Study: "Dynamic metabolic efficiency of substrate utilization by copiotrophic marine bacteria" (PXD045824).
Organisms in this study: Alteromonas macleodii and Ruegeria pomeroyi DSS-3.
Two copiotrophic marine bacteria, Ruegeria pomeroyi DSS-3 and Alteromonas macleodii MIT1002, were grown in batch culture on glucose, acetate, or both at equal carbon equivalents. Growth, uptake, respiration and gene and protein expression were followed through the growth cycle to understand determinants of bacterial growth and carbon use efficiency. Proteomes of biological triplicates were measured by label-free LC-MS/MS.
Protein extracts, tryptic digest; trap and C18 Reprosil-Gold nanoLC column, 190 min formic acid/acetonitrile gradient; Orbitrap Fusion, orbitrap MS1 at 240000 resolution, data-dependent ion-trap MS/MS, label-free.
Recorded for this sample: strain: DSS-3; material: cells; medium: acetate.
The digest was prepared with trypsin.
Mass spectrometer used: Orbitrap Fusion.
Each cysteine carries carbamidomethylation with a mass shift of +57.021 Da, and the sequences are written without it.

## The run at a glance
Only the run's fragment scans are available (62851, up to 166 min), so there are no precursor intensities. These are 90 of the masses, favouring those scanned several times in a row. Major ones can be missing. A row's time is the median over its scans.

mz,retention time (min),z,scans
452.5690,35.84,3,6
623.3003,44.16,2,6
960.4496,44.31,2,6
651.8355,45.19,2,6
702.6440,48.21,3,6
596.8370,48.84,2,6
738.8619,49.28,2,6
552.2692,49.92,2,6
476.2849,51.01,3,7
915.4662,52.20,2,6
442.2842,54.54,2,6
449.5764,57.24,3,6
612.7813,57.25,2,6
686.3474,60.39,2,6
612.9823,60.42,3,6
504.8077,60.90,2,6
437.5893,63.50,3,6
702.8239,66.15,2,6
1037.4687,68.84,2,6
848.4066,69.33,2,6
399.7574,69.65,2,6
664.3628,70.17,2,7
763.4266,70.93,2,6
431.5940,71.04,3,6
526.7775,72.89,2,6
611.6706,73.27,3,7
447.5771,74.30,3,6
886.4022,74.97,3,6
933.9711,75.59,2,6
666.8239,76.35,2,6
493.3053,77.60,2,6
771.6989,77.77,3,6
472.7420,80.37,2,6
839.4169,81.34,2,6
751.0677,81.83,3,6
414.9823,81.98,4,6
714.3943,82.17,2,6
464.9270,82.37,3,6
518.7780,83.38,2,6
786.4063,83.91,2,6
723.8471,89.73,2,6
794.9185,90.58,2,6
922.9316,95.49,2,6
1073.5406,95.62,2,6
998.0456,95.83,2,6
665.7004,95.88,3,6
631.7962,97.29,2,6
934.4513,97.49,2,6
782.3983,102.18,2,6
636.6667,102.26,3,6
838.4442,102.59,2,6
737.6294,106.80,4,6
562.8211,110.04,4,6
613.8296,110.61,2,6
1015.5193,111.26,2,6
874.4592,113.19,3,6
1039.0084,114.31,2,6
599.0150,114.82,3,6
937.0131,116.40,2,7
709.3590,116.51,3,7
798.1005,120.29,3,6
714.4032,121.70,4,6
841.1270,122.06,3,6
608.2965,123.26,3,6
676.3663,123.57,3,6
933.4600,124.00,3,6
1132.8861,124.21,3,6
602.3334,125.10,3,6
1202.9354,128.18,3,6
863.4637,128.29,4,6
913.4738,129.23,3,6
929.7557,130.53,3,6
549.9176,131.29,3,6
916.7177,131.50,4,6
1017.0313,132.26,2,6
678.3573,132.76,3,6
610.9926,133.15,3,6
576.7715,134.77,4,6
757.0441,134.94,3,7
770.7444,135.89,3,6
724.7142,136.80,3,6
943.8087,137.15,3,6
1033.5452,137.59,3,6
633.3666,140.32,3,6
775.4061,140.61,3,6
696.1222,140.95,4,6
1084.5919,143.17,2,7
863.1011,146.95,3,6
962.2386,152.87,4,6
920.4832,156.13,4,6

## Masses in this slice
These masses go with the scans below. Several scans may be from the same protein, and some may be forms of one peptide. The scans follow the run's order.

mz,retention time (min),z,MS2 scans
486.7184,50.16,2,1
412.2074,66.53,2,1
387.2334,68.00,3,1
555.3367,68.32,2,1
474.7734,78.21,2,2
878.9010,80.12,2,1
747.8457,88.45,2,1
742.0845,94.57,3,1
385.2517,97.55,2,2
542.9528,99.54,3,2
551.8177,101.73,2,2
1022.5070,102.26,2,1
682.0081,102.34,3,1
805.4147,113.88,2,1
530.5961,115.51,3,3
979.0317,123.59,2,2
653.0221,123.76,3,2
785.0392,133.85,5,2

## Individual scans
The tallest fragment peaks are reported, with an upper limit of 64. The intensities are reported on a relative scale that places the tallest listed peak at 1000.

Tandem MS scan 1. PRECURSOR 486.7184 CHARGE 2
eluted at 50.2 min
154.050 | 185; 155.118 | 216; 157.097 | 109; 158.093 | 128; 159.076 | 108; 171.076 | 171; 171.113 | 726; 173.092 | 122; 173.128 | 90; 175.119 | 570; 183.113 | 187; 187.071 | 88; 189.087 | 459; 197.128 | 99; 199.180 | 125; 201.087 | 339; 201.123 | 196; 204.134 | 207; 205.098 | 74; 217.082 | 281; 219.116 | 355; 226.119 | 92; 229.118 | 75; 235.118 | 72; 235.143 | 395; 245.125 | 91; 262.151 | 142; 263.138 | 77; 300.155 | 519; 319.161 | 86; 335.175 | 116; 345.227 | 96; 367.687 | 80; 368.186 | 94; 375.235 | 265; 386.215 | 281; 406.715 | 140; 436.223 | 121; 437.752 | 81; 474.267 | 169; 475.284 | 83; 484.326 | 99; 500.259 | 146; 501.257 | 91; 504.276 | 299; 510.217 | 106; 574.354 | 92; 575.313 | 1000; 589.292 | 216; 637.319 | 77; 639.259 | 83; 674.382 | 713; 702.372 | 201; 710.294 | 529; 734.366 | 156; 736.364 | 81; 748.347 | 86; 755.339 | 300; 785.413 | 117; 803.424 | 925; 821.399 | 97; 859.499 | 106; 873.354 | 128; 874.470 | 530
Ion assignments: nothing assigned
Proposed peptides: unassigned

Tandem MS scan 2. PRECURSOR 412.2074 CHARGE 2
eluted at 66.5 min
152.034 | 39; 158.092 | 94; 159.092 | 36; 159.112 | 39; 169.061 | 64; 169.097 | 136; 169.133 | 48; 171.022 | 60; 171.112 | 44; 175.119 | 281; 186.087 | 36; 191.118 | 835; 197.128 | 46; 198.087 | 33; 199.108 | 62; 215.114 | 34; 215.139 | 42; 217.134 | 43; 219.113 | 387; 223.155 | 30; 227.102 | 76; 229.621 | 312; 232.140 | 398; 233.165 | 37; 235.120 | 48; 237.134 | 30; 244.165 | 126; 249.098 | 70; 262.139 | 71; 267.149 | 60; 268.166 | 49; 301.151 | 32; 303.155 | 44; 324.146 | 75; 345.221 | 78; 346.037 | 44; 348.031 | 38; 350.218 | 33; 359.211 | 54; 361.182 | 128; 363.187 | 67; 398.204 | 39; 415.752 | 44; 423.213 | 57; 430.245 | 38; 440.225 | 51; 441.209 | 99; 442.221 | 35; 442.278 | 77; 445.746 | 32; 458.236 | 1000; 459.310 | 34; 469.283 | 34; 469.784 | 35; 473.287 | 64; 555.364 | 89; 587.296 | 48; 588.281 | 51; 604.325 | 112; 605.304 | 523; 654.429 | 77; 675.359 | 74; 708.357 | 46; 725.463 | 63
Ion assignments:
ion	m/z
y1-NH3+	158.092
y1+	175.119
a2+	191.118
internal-PE-CO	199.108
y2-NH3+	215.114
b2+	219.113
internal-PE	227.102
y4++	229.621
y2+	232.140
y5++	303.155
y3+	361.182
y4-H2O+	440.225
y4-NH3+	441.209
y4+	458.236
y5-H2O+	587.296
y5-NH3+	588.281
y5+	605.304
Proposed peptides:
* AFFPEGR (99%)
Protein: Transcription antitermination protein NusB (nusB, Q5LSK4)

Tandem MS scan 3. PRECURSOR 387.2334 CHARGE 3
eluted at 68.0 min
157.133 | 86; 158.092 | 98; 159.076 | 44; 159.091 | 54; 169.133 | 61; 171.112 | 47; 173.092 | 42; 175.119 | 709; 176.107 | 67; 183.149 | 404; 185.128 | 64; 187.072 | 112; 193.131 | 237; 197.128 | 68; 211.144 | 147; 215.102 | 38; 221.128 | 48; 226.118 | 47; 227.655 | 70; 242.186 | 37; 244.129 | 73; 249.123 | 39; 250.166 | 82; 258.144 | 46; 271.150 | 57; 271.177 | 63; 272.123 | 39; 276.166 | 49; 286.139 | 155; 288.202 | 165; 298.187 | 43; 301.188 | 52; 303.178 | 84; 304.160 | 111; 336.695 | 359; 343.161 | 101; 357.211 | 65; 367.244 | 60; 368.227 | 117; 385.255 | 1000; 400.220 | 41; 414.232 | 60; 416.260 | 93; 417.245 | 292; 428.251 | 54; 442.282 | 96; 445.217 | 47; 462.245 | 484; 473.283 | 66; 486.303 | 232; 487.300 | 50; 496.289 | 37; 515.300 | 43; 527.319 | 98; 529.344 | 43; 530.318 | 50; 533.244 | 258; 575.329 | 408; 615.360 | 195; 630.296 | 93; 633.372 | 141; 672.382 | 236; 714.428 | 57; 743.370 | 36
Ion assignments:
ion	m/z
y1-NH3+	158.092
y1+	175.119
y3++	193.131
b2+	242.186
y2-NH3+	271.177
internal-DAV	286.139
y2+	288.202
b3+	357.211
y3-H2O+	367.244
y3-NH3+	368.227
y3+	385.255
internal-KDAV	414.232
b4+	428.251
y4+	486.303
b5+	527.319
y5-H2O+	615.360
y5+	633.372
y6-H2O+	714.428
Proposed peptides:
* LKDAVFTPIR (99%)
Protein: Ribonuclease T2 family protein (SPO3567, Q5LMJ6)

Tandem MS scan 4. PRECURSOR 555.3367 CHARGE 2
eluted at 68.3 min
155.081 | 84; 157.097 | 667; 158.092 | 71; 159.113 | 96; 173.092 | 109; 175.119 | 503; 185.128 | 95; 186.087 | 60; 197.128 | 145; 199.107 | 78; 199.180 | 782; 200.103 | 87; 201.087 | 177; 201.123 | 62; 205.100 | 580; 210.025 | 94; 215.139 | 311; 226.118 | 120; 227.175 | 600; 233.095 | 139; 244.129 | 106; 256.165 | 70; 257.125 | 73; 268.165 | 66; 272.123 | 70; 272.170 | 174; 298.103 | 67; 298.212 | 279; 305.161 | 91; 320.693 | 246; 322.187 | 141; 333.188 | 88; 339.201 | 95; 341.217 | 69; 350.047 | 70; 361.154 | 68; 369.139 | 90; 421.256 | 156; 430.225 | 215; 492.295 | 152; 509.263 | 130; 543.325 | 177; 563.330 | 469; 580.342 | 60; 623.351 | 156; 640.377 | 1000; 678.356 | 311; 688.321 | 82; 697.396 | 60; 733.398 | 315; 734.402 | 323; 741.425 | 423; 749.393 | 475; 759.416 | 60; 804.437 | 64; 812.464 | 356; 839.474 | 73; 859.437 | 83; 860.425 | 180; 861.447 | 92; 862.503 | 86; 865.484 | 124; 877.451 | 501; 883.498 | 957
Ion assignments:
ion	m/z
internal-AT-H2O	155.081
y1-NH3+	158.092
internal-AT	173.092
y1+	175.119
internal-LA	185.128
internal-TP	199.107
a2+	199.180
internal-AAT-H2O	226.118
b2+	227.175
internal-AAT	244.129
internal-LAA	256.165
internal-PIG	268.165
b3+	298.212
y6++	320.693
y3+	333.188
y5+	543.325
y6-NH3+	623.351
y6+	640.377
y7+	741.425
y8+	812.464
y9-H2O+	865.484
y9+	883.498
Proposed peptides:
* LLAATPPIGTR (99%)
Protein: Integrins alpha chain (SPO1347, Q5LTR6)
Probably mixed in: TMQADAAVFR/2 at m/z 555.27, with b2+ 233.095, y2+ 322.187, b3+ 361.154, y3+ 421.256, y4+ 492.295, y5+ 563.330, y6+ 678.356, y7+ 749.393, y8+ 877.451

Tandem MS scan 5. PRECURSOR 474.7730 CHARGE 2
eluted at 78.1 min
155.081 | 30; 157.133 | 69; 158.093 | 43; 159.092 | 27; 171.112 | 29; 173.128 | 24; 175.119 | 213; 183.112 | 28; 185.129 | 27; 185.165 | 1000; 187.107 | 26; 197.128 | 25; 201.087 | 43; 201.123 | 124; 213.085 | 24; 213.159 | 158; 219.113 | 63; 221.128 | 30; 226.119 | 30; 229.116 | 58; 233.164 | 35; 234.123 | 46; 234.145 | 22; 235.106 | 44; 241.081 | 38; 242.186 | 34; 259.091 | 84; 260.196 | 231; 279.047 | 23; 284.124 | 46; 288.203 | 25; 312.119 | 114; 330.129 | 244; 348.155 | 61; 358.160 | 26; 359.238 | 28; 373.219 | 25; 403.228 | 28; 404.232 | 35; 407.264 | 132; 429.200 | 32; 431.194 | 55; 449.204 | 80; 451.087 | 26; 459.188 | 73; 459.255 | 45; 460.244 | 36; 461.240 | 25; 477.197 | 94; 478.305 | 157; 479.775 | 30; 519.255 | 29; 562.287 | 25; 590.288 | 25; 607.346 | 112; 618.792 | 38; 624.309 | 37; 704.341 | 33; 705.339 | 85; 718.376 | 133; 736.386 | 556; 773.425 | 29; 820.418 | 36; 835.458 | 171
Ion assignments:
ion	m/z
a2+	185.165
internal-EA	201.087
internal-VE-CO	201.123
b2+	213.159
internal-AF	219.113
internal-VE	229.116
internal-EE-H2O	241.081
y2-H2O+	242.186
internal-EE	259.091
y2+	260.196
internal-EEA-H2O	312.119
internal-EEA	330.129
internal-EAF	348.155
internal-VEE	358.160
y3+	407.264
internal-VEEA	429.200
internal-EAFL	461.240
internal-EEAF	477.197
y4+	478.305
y5+	607.346
y6-H2O+	718.376
y6+	736.386
y7+	835.458
Proposed peptides:
* LVEEAFLK (99%)
Protein: Ribonuclease T2 family protein (SPO3567, Q5LMJ6)

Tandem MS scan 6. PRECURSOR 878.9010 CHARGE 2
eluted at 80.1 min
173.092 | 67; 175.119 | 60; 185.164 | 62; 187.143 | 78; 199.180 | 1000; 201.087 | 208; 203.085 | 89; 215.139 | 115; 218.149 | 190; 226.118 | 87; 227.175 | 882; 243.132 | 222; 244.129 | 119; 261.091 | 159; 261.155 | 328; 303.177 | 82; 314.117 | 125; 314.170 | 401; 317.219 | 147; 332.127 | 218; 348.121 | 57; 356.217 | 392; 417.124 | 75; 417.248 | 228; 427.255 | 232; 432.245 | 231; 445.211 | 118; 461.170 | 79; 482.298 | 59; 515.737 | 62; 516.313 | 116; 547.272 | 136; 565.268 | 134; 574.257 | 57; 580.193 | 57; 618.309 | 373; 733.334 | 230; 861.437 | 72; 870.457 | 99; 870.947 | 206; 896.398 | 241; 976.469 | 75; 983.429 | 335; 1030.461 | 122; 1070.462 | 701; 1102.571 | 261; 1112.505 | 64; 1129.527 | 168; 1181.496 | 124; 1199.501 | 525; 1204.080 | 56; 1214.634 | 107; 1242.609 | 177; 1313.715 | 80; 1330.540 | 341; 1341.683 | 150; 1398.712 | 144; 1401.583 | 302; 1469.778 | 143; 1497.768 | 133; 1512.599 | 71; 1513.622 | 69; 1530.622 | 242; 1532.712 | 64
Ion assignments:
ion	m/z
internal-EA-CO	173.092
a2+	199.180
internal-EA	201.087
internal-AM	203.085
internal-LE-CO	215.139
y2+	218.149
b2+	227.175
internal-LE	243.132
internal-ME	261.091
internal-EAM-H2O	314.117
internal-LEA	314.170
y3+	317.219
internal-EAM	332.127
internal-MES	348.121
b3+	356.217
internal-DADD	417.124
b4+	427.255
y4+	432.245
internal-LEAM	445.211
internal-EAME	461.170
y5+	547.272
y6+	618.309
y7+	733.334
y8+	896.398
y9+	983.429
y10+	1070.462
y11-H2O+	1181.496
y11+	1199.501
y12+	1330.540
y13+	1401.583
y14+	1530.622
Proposed peptides:
* ILEAMESSYDADDVAK (99%)
Protein: Transcriptional regulator, GntR family (SPOA0261, Q5LKW8)

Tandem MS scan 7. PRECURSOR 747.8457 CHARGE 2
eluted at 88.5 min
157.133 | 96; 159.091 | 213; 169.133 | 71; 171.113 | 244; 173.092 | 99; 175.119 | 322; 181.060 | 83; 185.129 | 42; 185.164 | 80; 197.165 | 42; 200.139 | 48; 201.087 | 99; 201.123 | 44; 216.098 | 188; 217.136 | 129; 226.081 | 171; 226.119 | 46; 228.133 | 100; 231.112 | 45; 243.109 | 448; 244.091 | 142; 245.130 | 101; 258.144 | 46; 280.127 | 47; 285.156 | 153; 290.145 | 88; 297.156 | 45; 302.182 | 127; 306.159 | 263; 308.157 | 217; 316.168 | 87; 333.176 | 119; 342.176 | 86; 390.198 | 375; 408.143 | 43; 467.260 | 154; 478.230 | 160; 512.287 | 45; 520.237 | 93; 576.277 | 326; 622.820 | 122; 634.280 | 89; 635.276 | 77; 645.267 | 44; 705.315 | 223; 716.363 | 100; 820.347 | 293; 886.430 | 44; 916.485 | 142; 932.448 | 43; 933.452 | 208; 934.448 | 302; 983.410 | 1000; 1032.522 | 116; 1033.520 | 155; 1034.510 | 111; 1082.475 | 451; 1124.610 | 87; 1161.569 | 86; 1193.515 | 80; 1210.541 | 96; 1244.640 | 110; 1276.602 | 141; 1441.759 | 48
Ion assignments:
ion	m/z
immonium W	159.091
b2+	171.113
internal-GGE-H2O	226.081
internal-GGE	244.091
y2-H2O+	258.144
b3+	285.156
y3+	333.176
internal-NQV	342.176
y4+	390.198
internal-YDE	408.143
b5+	512.287
y5+	576.277
y6+	705.315
y7+	820.347
y8+	983.410
y9+	1082.475
y10-NH3+	1193.515
y10+	1210.541
Proposed peptides:
* GLNQVYDEWGGEK (99%)
Protein: Glycosyl transferase, group 2 family protein (SPO0036, Q5LWI4)

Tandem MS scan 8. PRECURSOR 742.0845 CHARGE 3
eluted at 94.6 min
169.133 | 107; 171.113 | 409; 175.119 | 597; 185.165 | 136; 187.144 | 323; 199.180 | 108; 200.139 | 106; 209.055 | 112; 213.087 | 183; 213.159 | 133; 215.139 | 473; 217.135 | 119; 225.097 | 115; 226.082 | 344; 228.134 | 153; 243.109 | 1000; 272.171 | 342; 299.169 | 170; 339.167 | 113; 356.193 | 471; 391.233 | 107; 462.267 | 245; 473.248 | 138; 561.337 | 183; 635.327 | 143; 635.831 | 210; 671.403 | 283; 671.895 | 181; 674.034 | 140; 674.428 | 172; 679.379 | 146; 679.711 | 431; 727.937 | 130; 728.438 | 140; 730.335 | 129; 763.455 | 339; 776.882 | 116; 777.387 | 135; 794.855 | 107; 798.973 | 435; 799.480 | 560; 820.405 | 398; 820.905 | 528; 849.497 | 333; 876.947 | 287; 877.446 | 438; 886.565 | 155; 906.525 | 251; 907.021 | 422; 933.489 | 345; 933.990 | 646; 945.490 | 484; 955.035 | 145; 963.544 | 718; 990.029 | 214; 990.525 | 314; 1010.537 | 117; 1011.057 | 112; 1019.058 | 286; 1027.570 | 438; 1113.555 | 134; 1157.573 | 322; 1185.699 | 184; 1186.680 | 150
Ion assignments:
ion	m/z
b2+	171.113
y1+	175.119
y5-H2O++	272.171
b3+	299.169
y4+	462.267
y5+	561.337
y12++	671.403
y6+	674.428
y13++	727.937
y13++ 13C	728.438
y14++	763.455
y15++	798.973
y15++ 13C	799.480
y16++	849.497
y8+	886.565
y17++	906.525
y17++ 13C	907.021
y18-NH3++	955.035
y18++	963.544
y19-NH3++	1019.058
y19++	1027.570
y11+	1185.699
Proposed peptides:
* AVQNNTAAIRPSDVLLVSTVR (99%)
Protein: Glycosyl transferase, group 2 family protein (SPO0036, Q5LWI4)

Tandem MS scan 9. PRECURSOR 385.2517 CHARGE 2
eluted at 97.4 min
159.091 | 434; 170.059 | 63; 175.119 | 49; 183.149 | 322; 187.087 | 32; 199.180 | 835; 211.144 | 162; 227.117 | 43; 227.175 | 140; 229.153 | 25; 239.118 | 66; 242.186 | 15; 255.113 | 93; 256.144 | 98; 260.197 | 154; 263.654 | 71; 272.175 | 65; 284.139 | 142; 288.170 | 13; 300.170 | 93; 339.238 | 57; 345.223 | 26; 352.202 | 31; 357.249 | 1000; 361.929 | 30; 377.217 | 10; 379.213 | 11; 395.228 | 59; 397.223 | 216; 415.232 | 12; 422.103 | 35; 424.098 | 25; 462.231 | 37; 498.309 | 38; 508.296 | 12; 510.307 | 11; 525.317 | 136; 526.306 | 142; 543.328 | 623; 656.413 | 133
Ion assignments:
ion	m/z
y1+	175.119
a2+	199.180
b2+	227.175
y5-NH3++	263.654
y2+	272.175
y5-H2O+	525.317
y5-NH3+	526.306
y5+	543.328
y6+	656.413
Proposed peptides:
* LLTGLPR (25%)
* ILTGLPR (25%)
Protein: Heat-shock protein Hsp70 (ALFOR1_10204, A0A6T9XVJ1, Alteromonas macleodii), if the peptide is right

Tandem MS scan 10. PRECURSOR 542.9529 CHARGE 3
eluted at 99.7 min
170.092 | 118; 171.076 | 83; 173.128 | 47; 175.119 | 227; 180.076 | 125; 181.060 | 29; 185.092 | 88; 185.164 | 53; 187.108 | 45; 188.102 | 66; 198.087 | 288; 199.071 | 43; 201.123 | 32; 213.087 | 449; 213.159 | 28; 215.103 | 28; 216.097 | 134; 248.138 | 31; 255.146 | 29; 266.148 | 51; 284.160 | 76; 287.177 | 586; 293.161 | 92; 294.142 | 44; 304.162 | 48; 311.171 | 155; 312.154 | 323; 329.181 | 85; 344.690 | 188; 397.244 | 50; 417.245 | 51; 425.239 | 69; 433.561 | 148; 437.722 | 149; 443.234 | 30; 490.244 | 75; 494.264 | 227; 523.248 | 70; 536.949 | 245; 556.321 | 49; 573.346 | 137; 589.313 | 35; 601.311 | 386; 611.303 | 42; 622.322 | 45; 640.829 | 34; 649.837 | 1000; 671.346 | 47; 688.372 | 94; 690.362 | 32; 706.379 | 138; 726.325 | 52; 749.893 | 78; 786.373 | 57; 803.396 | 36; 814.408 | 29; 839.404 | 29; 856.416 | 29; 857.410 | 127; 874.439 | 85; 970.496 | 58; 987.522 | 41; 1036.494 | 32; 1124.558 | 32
Ion assignments:
ion	m/z
internal-SL-CO	173.128
y1+	175.119
internal-PD-CO	185.092
internal-VI-CO	185.164
internal-DV-CO	187.108
a2+	188.102
b2-H2O+	198.087
b2-NH3+	199.071
internal-SL	201.123
internal-PD	213.087
internal-VI	213.159
internal-DV	215.103
b2+	216.097
y4++	287.177
y2+	304.162
b3-H2O+	311.171
b3-NH3+	312.154
b3+	329.181
y5++	344.690
internal-LPDV	425.239
y11+++	433.561
y7++	437.722
y3-NH3+	443.234
y8++	494.264
b5-H2O+	523.248
prec-H2O+++	536.949
y4-NH3+	556.321
y4+	573.346
y10++	601.311
internal-PDVIAD	611.303
b6-H2O+	622.322
y11-H2O++	640.829
y11++	649.837
y5-NH3+	671.346
y5+	688.372
y12++	706.379
y13++	749.893
y6-NH3+	786.373
y6+	803.396
y7-NH3+	857.410
y7+	874.439
y8-NH3+	970.496
y8+	987.522
b10-H2O+	1036.494
Proposed peptides:
* QSLPDVIADDIRER (99%)
Protein: Transcriptional regulator, GntR family (SPOA0261, Q5LKW8)

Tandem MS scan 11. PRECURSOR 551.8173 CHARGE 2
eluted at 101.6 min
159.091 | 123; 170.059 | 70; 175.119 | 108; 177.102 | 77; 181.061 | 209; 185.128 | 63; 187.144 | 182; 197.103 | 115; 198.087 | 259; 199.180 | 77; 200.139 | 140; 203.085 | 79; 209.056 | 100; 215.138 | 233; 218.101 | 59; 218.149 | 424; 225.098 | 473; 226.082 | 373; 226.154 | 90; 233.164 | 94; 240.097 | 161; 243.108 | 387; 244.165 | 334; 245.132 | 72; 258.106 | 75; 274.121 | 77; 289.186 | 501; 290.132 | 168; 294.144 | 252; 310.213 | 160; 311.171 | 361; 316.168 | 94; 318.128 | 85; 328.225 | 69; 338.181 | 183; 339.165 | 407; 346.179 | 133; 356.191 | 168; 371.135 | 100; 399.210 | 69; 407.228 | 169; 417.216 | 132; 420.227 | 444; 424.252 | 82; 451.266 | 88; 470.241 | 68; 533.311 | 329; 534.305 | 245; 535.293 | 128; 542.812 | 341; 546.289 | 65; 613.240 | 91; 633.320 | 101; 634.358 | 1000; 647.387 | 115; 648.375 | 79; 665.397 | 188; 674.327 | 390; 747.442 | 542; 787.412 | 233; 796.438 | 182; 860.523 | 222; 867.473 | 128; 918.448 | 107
Ion assignments:
ion	m/z
internal-LT-CO	187.144
y2-H2O+	200.139
internal-MA	203.085
internal-LT	215.138
y2+	218.149
b2-H2O+	225.098
b2-NH3+	226.082
b2+	243.108
internal-LM	245.132
internal-MAA	274.121
y3+	289.186
internal-LLT-H2O	310.213
internal-LMA	316.168
internal-LLT	328.225
b3-H2O+	338.181
b3-NH3+	339.165
internal-TLM	346.179
b3+	356.191
internal-TLMA	417.216
y4+	420.227
b4-H2O+	451.266
y5+	533.311
prec-H2O++	542.812
y6+	634.358
b6-H2O+	665.397
y7+	747.442
b7-H2O+	796.438
y8+	860.523
b8-H2O+	867.473
Proposed peptides:
* QNLLTLMAAK (99%)
Protein: Transcriptional regulator, GntR family (SPOA0261, Q5LKW8)

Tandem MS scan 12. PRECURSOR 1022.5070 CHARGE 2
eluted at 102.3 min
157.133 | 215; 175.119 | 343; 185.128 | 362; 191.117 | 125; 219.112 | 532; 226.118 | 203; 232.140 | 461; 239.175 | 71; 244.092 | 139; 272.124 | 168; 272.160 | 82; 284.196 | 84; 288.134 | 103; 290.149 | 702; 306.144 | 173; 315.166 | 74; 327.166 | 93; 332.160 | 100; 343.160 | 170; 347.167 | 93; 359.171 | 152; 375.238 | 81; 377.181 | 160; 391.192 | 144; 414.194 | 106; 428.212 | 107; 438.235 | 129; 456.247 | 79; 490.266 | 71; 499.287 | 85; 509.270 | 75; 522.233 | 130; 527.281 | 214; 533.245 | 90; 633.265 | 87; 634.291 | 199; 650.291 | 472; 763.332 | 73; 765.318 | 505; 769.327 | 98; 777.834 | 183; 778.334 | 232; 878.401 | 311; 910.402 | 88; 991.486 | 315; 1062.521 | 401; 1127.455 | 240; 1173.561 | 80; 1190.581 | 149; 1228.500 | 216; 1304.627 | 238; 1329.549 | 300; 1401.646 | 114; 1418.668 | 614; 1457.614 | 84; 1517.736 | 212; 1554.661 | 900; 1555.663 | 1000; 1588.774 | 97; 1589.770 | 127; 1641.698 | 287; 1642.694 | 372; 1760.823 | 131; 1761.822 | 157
Ion assignments:
ion	m/z
a2+	157.133
y1+	175.119
b2+	185.128
internal-DQ	244.092
internal-VGD	272.124
b3+	284.196
y2+	290.149
internal-VGDA	343.160
y3+	391.192
b5-H2O+	438.235
b5+	456.247
a6+	499.287
b6-H2O+	509.270
y4+	522.233
b6+	527.281
y5-NH3+	633.265
y5+	650.291
y6+	765.318
y7+	878.401
y8+	991.486
y9+	1062.521
y10-NH3+	1173.561
y10+	1190.581
y11+	1304.627
y12-NH3+	1401.646
y12+	1418.668
y13+	1517.736
y14+	1588.774
y14+ 13C	1589.770
y16+	1760.823
y16+ 13C	1761.822
Proposed peptides:
* ALVGDAVNNQALIDQMTDR (99%)
Protein: Transcription antitermination protein NusB (nusB, Q5LSK4)
Probably mixed in: FAALSPQTTGCFETWDGR/2 at m/z 1022.46, with b2+ 219.112, y2+ 232.140, y3+ 347.167, b5+ 490.266, y4+ 533.245, y5+ 634.291, y6+ 763.332, y7+ 910.402, y9+ 1127.455, y10+ 1228.500, y11+ 1329.549, y12+ 1457.614, y13+ 1554.661, y14+ 1641.698

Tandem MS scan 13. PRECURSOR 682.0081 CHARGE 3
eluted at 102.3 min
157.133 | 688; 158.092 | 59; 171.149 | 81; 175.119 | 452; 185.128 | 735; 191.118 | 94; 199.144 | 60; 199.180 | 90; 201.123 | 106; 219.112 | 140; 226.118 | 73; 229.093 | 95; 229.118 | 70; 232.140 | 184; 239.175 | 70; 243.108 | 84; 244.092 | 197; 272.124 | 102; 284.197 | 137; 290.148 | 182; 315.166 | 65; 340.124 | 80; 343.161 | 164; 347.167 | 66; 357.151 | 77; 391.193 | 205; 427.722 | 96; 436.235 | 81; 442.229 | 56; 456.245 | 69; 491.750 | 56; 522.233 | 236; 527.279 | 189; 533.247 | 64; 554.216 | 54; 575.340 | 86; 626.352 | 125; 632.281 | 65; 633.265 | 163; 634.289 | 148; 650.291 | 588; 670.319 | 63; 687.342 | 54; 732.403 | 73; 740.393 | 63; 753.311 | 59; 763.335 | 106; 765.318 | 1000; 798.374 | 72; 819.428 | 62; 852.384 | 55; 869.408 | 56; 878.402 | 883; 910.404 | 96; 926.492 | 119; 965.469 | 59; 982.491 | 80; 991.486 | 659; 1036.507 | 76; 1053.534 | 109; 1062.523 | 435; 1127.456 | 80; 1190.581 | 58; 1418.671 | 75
The same neutral mass as scan 12, in a different charge state and at about the same time. The peaks in common include that scan's y4+, y5+, y6+, y7+, y8+, y9+, y10+ and y12+.
Ion assignments:
ion	m/z
a2+	157.133
y1-NH3+	158.092
y1+	175.119
b2+	185.128
internal-ID-CO	201.123
internal-NN	229.093
internal-ID	229.118
internal-NQ	243.108
internal-DQ	244.092
internal-VGD	272.124
b3+	284.197
y2+	290.148
internal-VGDA	343.161
internal-NNQ	357.151
y3+	391.193
b5+	456.245
y4+	522.233
b6+	527.279
b7+	626.352
y5-H2O+	632.281
y5-NH3+	633.265
y5+	650.291
b8+	740.393
y6+	765.318
y7+	878.402
b10-NH3+	965.469
b10+	982.491
y8+	991.486
b11-NH3+	1036.507
b11+	1053.534
y9+	1062.523
y10+	1190.581
y12+	1418.671
Proposed peptides:
* ALVGDAVNNQALIDQMTDR (99%)
Protein: Transcription antitermination protein NusB (nusB, Q5LSK4)

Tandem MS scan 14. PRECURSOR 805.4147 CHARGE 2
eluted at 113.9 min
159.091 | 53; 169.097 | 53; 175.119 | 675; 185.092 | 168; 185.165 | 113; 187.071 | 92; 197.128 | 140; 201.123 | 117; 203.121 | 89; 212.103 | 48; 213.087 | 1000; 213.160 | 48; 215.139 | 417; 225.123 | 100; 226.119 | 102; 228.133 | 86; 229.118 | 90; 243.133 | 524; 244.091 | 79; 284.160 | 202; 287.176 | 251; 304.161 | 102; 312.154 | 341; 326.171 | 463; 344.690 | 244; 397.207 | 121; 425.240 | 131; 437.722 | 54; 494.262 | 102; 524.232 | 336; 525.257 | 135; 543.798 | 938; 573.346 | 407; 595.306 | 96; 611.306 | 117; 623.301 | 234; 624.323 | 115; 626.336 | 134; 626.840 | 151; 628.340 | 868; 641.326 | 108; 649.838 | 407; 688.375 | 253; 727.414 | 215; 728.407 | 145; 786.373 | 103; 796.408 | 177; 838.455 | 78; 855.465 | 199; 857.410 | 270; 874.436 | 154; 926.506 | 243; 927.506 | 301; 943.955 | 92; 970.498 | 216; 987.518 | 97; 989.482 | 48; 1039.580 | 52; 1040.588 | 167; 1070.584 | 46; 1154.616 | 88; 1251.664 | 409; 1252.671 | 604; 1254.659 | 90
Compared with scan 10, this peptide measures about 17.02 Da lighter. The peaks in common include that scan's y2+, y4+, y5+, y7+, y7++, y8+, y8++ and y11++. Shifted by that mass: that scan's b3+ to 312.154.
Ion assignments:
ion	m/z
y1+	175.119
a3+	284.160
y2+	304.161
b3+	312.154
internal-LPD	326.171
internal-LPDV	425.240
y7++	437.722
y8++	494.262
b5+	524.232
y9++	543.798
y4+	573.346
a6+	595.306
internal-PDVIAD	611.306
b6+	623.301
y11-NH3++	641.326
y11++	649.838
y5+	688.375
y6-NH3+	786.373
prec-H2O++	796.408
y7-NH3+	857.410
y7+	874.436
y8-NH3+	970.498
y8+	987.518
Proposed peptides:
* [Gln->pyro-Glu]-QSLPDVIADDIRER (98%)
Protein: Transcriptional regulator, GntR family (SPOA0261, Q5LKW8)
Probably mixed in: ELLPDLAQVPGALDR/2 at m/z 803.95, with b2+ 243.133, y6+ 628.340, y8+ 855.465, y9+ 926.506, y11+ 1154.616, y12+ 1251.664

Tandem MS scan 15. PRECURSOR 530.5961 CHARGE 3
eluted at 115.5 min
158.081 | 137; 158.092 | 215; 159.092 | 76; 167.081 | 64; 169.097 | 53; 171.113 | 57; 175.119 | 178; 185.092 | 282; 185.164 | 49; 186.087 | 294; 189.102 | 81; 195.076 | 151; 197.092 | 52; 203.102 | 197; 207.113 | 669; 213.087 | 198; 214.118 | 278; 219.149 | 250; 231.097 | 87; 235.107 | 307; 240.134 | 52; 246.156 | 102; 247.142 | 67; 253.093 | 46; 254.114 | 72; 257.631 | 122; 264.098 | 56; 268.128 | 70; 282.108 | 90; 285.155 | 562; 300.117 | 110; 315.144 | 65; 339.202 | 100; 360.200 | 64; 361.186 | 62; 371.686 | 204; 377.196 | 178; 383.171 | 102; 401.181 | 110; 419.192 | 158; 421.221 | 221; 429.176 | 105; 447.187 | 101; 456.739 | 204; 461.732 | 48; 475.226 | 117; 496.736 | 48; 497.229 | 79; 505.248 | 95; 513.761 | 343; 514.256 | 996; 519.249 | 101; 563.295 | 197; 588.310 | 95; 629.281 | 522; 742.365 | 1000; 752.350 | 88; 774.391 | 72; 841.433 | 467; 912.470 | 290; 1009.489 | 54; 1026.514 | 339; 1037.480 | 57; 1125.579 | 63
Ion assignments:
ion	m/z
y1-NH3+	158.092
internal-AV	171.113
y1+	175.119
internal-NA	186.087
y3++	189.102
a2+	203.102
internal-SF-CO	207.113
b2-H2O+	213.087
internal-VN	214.118
internal-FV-CO	219.149
b2+	231.097
internal-SF	235.107
y2+	246.156
internal-FV	247.142
internal-DH	253.093
y4++	257.631
internal-VNA	285.155
b3-H2O+	300.117
y5++	315.144
internal-FVN	361.186
y6++	371.686
y3+	377.196
y7++	421.221
b4-H2O+	447.187
y8++	456.739
y4-NH3+	497.229
y9-NH3++	505.248
y9++	513.761
y4+	514.256
y10++	563.295
y5+	629.281
y6+	742.365
y7+	841.433
y8+	912.470
y9-NH3+	1009.489
y9+	1026.514
y10+	1125.579
Proposed peptides:
* ETSFVNAVLDHMAR (99%)
Protein: Transcription antitermination protein NusB (nusB, Q5LSK4)

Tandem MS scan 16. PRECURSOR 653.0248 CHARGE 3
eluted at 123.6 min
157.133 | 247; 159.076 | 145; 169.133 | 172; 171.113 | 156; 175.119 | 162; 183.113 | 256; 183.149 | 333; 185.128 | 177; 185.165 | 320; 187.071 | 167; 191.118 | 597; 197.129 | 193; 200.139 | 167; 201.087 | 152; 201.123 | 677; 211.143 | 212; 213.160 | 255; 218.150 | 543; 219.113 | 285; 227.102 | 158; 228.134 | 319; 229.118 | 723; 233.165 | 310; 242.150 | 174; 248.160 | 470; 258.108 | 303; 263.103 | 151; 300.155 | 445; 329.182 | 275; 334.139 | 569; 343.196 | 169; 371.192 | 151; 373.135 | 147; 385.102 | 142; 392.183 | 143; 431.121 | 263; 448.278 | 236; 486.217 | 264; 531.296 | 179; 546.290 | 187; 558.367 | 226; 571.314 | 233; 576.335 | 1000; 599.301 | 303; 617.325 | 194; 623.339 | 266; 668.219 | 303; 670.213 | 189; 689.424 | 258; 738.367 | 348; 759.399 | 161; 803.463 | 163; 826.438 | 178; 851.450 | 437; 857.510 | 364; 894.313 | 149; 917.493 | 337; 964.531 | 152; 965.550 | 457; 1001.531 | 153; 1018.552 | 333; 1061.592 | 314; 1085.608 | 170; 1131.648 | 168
Ion assignments:
ion	m/z
a2+	201.123
b2+	229.118
internal-LGA	242.150
y2+	248.160
internal-AEG	258.108
b3+	300.155
internal-LTN	329.182
internal-QLT	343.196
internal-AEGL	371.192
internal-DAEG	373.135
y4+	448.278
b5+	486.217
y6+	576.335
b6+	599.301
y7+	689.424
y8+	803.463
b8+	826.438
y9+	917.493
y10-NH3+	1001.531
y10+	1018.552
y11+	1131.648
Proposed peptides:
* LDAEGLVQLTNNLGATVTK (99%)
Protein: Transcriptional regulator, GntR family (SPOA0261, Q5LKW8)

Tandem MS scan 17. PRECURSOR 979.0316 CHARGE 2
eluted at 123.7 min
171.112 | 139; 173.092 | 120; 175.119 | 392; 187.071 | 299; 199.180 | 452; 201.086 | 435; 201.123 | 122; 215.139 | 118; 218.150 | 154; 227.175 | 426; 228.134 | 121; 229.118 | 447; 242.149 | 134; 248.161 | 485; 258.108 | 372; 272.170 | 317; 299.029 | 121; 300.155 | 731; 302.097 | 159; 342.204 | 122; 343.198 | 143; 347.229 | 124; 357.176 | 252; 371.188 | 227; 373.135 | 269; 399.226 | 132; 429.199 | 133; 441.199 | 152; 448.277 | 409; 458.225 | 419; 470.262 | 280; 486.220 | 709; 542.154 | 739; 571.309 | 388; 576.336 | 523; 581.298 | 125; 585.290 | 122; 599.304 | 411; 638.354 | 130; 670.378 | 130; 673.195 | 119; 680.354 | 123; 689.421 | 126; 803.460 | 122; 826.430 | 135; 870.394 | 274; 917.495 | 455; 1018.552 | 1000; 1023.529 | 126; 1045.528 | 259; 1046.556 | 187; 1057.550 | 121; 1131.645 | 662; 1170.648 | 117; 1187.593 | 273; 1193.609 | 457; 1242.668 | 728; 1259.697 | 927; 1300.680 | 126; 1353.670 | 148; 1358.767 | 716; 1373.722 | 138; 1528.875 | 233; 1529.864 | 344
Same neutral mass as scan 16, in a different charge state and at about the same time. The peaks in common include scan 16's b8+, y2+, y4+, y6+, y7+, y8+, y10+ and y11+.
Ion assignments:
ion	m/z
internal-GL	171.112
internal-AT	173.092
internal-DA	187.071
internal-AE	201.086
a2+	201.123
internal-LT	215.139
internal-VQ	228.134
b2+	229.118
internal-QL	242.149
y2+	248.161
internal-AEG	258.108
b3+	300.155
internal-QLT	343.198
y3+	347.229
internal-DAEG	373.135
internal-EGLV	399.226
b4+	429.199
y4+	448.277
a5+	458.225
b5+	486.220
a6+	571.309
y6+	576.336
b6-H2O+	581.298
b6+	599.304
y7+	689.421
y8+	803.460
b8+	826.430
y10+	1018.552
b10-NH3+	1023.529
y11+	1131.645
y12-NH3+	1242.668
y12+	1259.697
y13+	1358.767
y15+	1528.875
Proposed peptides:
* LDAEGLVQLTNNLGATVTK (99%)
Protein: Transcriptional regulator, GntR family (SPOA0261, Q5LKW8)

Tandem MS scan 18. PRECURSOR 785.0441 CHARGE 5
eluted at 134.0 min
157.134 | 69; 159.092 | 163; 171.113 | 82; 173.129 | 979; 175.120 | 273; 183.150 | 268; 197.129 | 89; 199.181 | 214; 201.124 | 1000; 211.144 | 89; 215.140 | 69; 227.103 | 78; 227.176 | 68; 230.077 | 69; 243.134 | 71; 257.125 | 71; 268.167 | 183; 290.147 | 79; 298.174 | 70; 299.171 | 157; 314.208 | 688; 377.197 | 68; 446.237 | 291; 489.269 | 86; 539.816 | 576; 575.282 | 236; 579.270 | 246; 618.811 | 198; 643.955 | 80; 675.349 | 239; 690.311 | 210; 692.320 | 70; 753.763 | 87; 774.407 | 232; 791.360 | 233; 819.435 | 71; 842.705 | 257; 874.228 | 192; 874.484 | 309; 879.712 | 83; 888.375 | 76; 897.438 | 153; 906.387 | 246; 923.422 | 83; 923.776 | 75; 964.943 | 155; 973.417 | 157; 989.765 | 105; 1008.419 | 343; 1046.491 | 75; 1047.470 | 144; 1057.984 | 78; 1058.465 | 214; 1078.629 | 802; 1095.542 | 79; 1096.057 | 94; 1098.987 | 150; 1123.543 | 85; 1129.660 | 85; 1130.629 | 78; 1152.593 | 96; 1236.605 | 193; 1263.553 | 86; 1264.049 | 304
Ion assignments: nothing assigned
Proposed peptides: no peptide assigned

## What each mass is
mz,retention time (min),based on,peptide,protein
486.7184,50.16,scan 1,not assigned,-
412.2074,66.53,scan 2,AFFPEGR,nusB
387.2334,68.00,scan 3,LKDAVFTPIR,Ribonuclease T2 family protein (Q5LMJ6)
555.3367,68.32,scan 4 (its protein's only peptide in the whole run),LLAATPPIGTR,Integrins alpha chain (Q5LTR6) (rests on one peptide)
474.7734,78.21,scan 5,LVEEAFLK,Ribonuclease T2 family protein (Q5LMJ6)
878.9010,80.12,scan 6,ILEAMESSYDADDVAK,"Transcriptional regulator, GntR family (Q5LKW8)"
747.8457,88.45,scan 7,GLNQVYDEWGGEK,"Glycosyl transferase, group 2 family protein (Q5LWI4)"
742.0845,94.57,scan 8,AVQNNTAAIRPSDVLLVSTVR,"Glycosyl transferase, group 2 family protein (Q5LWI4)"
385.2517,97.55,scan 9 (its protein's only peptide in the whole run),LLTGLPR (only a guess),"Heat-shock protein Hsp70 (A0A6T9XVJ1), if the peptide is right (rests on one peptide)"
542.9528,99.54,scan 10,QSLPDVIADDIRER,"Transcriptional regulator, GntR family (Q5LKW8)"
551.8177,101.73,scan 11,QNLLTLMAAK,"Transcriptional regulator, GntR family (Q5LKW8)"
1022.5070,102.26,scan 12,ALVGDAVNNQALIDQMTDR,nusB
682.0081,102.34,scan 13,ALVGDAVNNQALIDQMTDR,nusB
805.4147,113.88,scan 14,[Gln->pyro-Glu]-QSLPDVIADDIRER,"Transcriptional regulator, GntR family (Q5LKW8)"
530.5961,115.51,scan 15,ETSFVNAVLDHMAR,nusB
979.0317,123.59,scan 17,LDAEGLVQLTNNLGATVTK,"Transcriptional regulator, GntR family (Q5LKW8)"
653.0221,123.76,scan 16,LDAEGLVQLTNNLGATVTK,"Transcriptional regulator, GntR family (Q5LKW8)"
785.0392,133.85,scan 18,not assigned,-

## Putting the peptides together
- Scans 2, 12, 13 and 15: 3 peptides of Transcription antitermination protein NusB (nusB, Q5LSK4). These scans cover residues 69-87 and 133-153 of its 160 residues.
- Scans 3 and 5: 2 peptides of Ribonuclease T2 family protein (SPO3567, Q5LMJ6). These scans cover residues 148-155 and 200-209 of its 209 residues.
- Scans 6, 10, 11, 14, 16 and 17: 4 peptides of Transcriptional regulator, GntR family (SPOA0261, Q5LKW8). These scans cover residues 10-23, 58-76, 115-130 and 211-220 of its 226 residues.
- Scans 7 and 8: 2 peptides of Glycosyl transferase, group 2 family protein (SPO0036, Q5LWI4). These scans cover residues 33-53 and 255-267 of its 340 residues.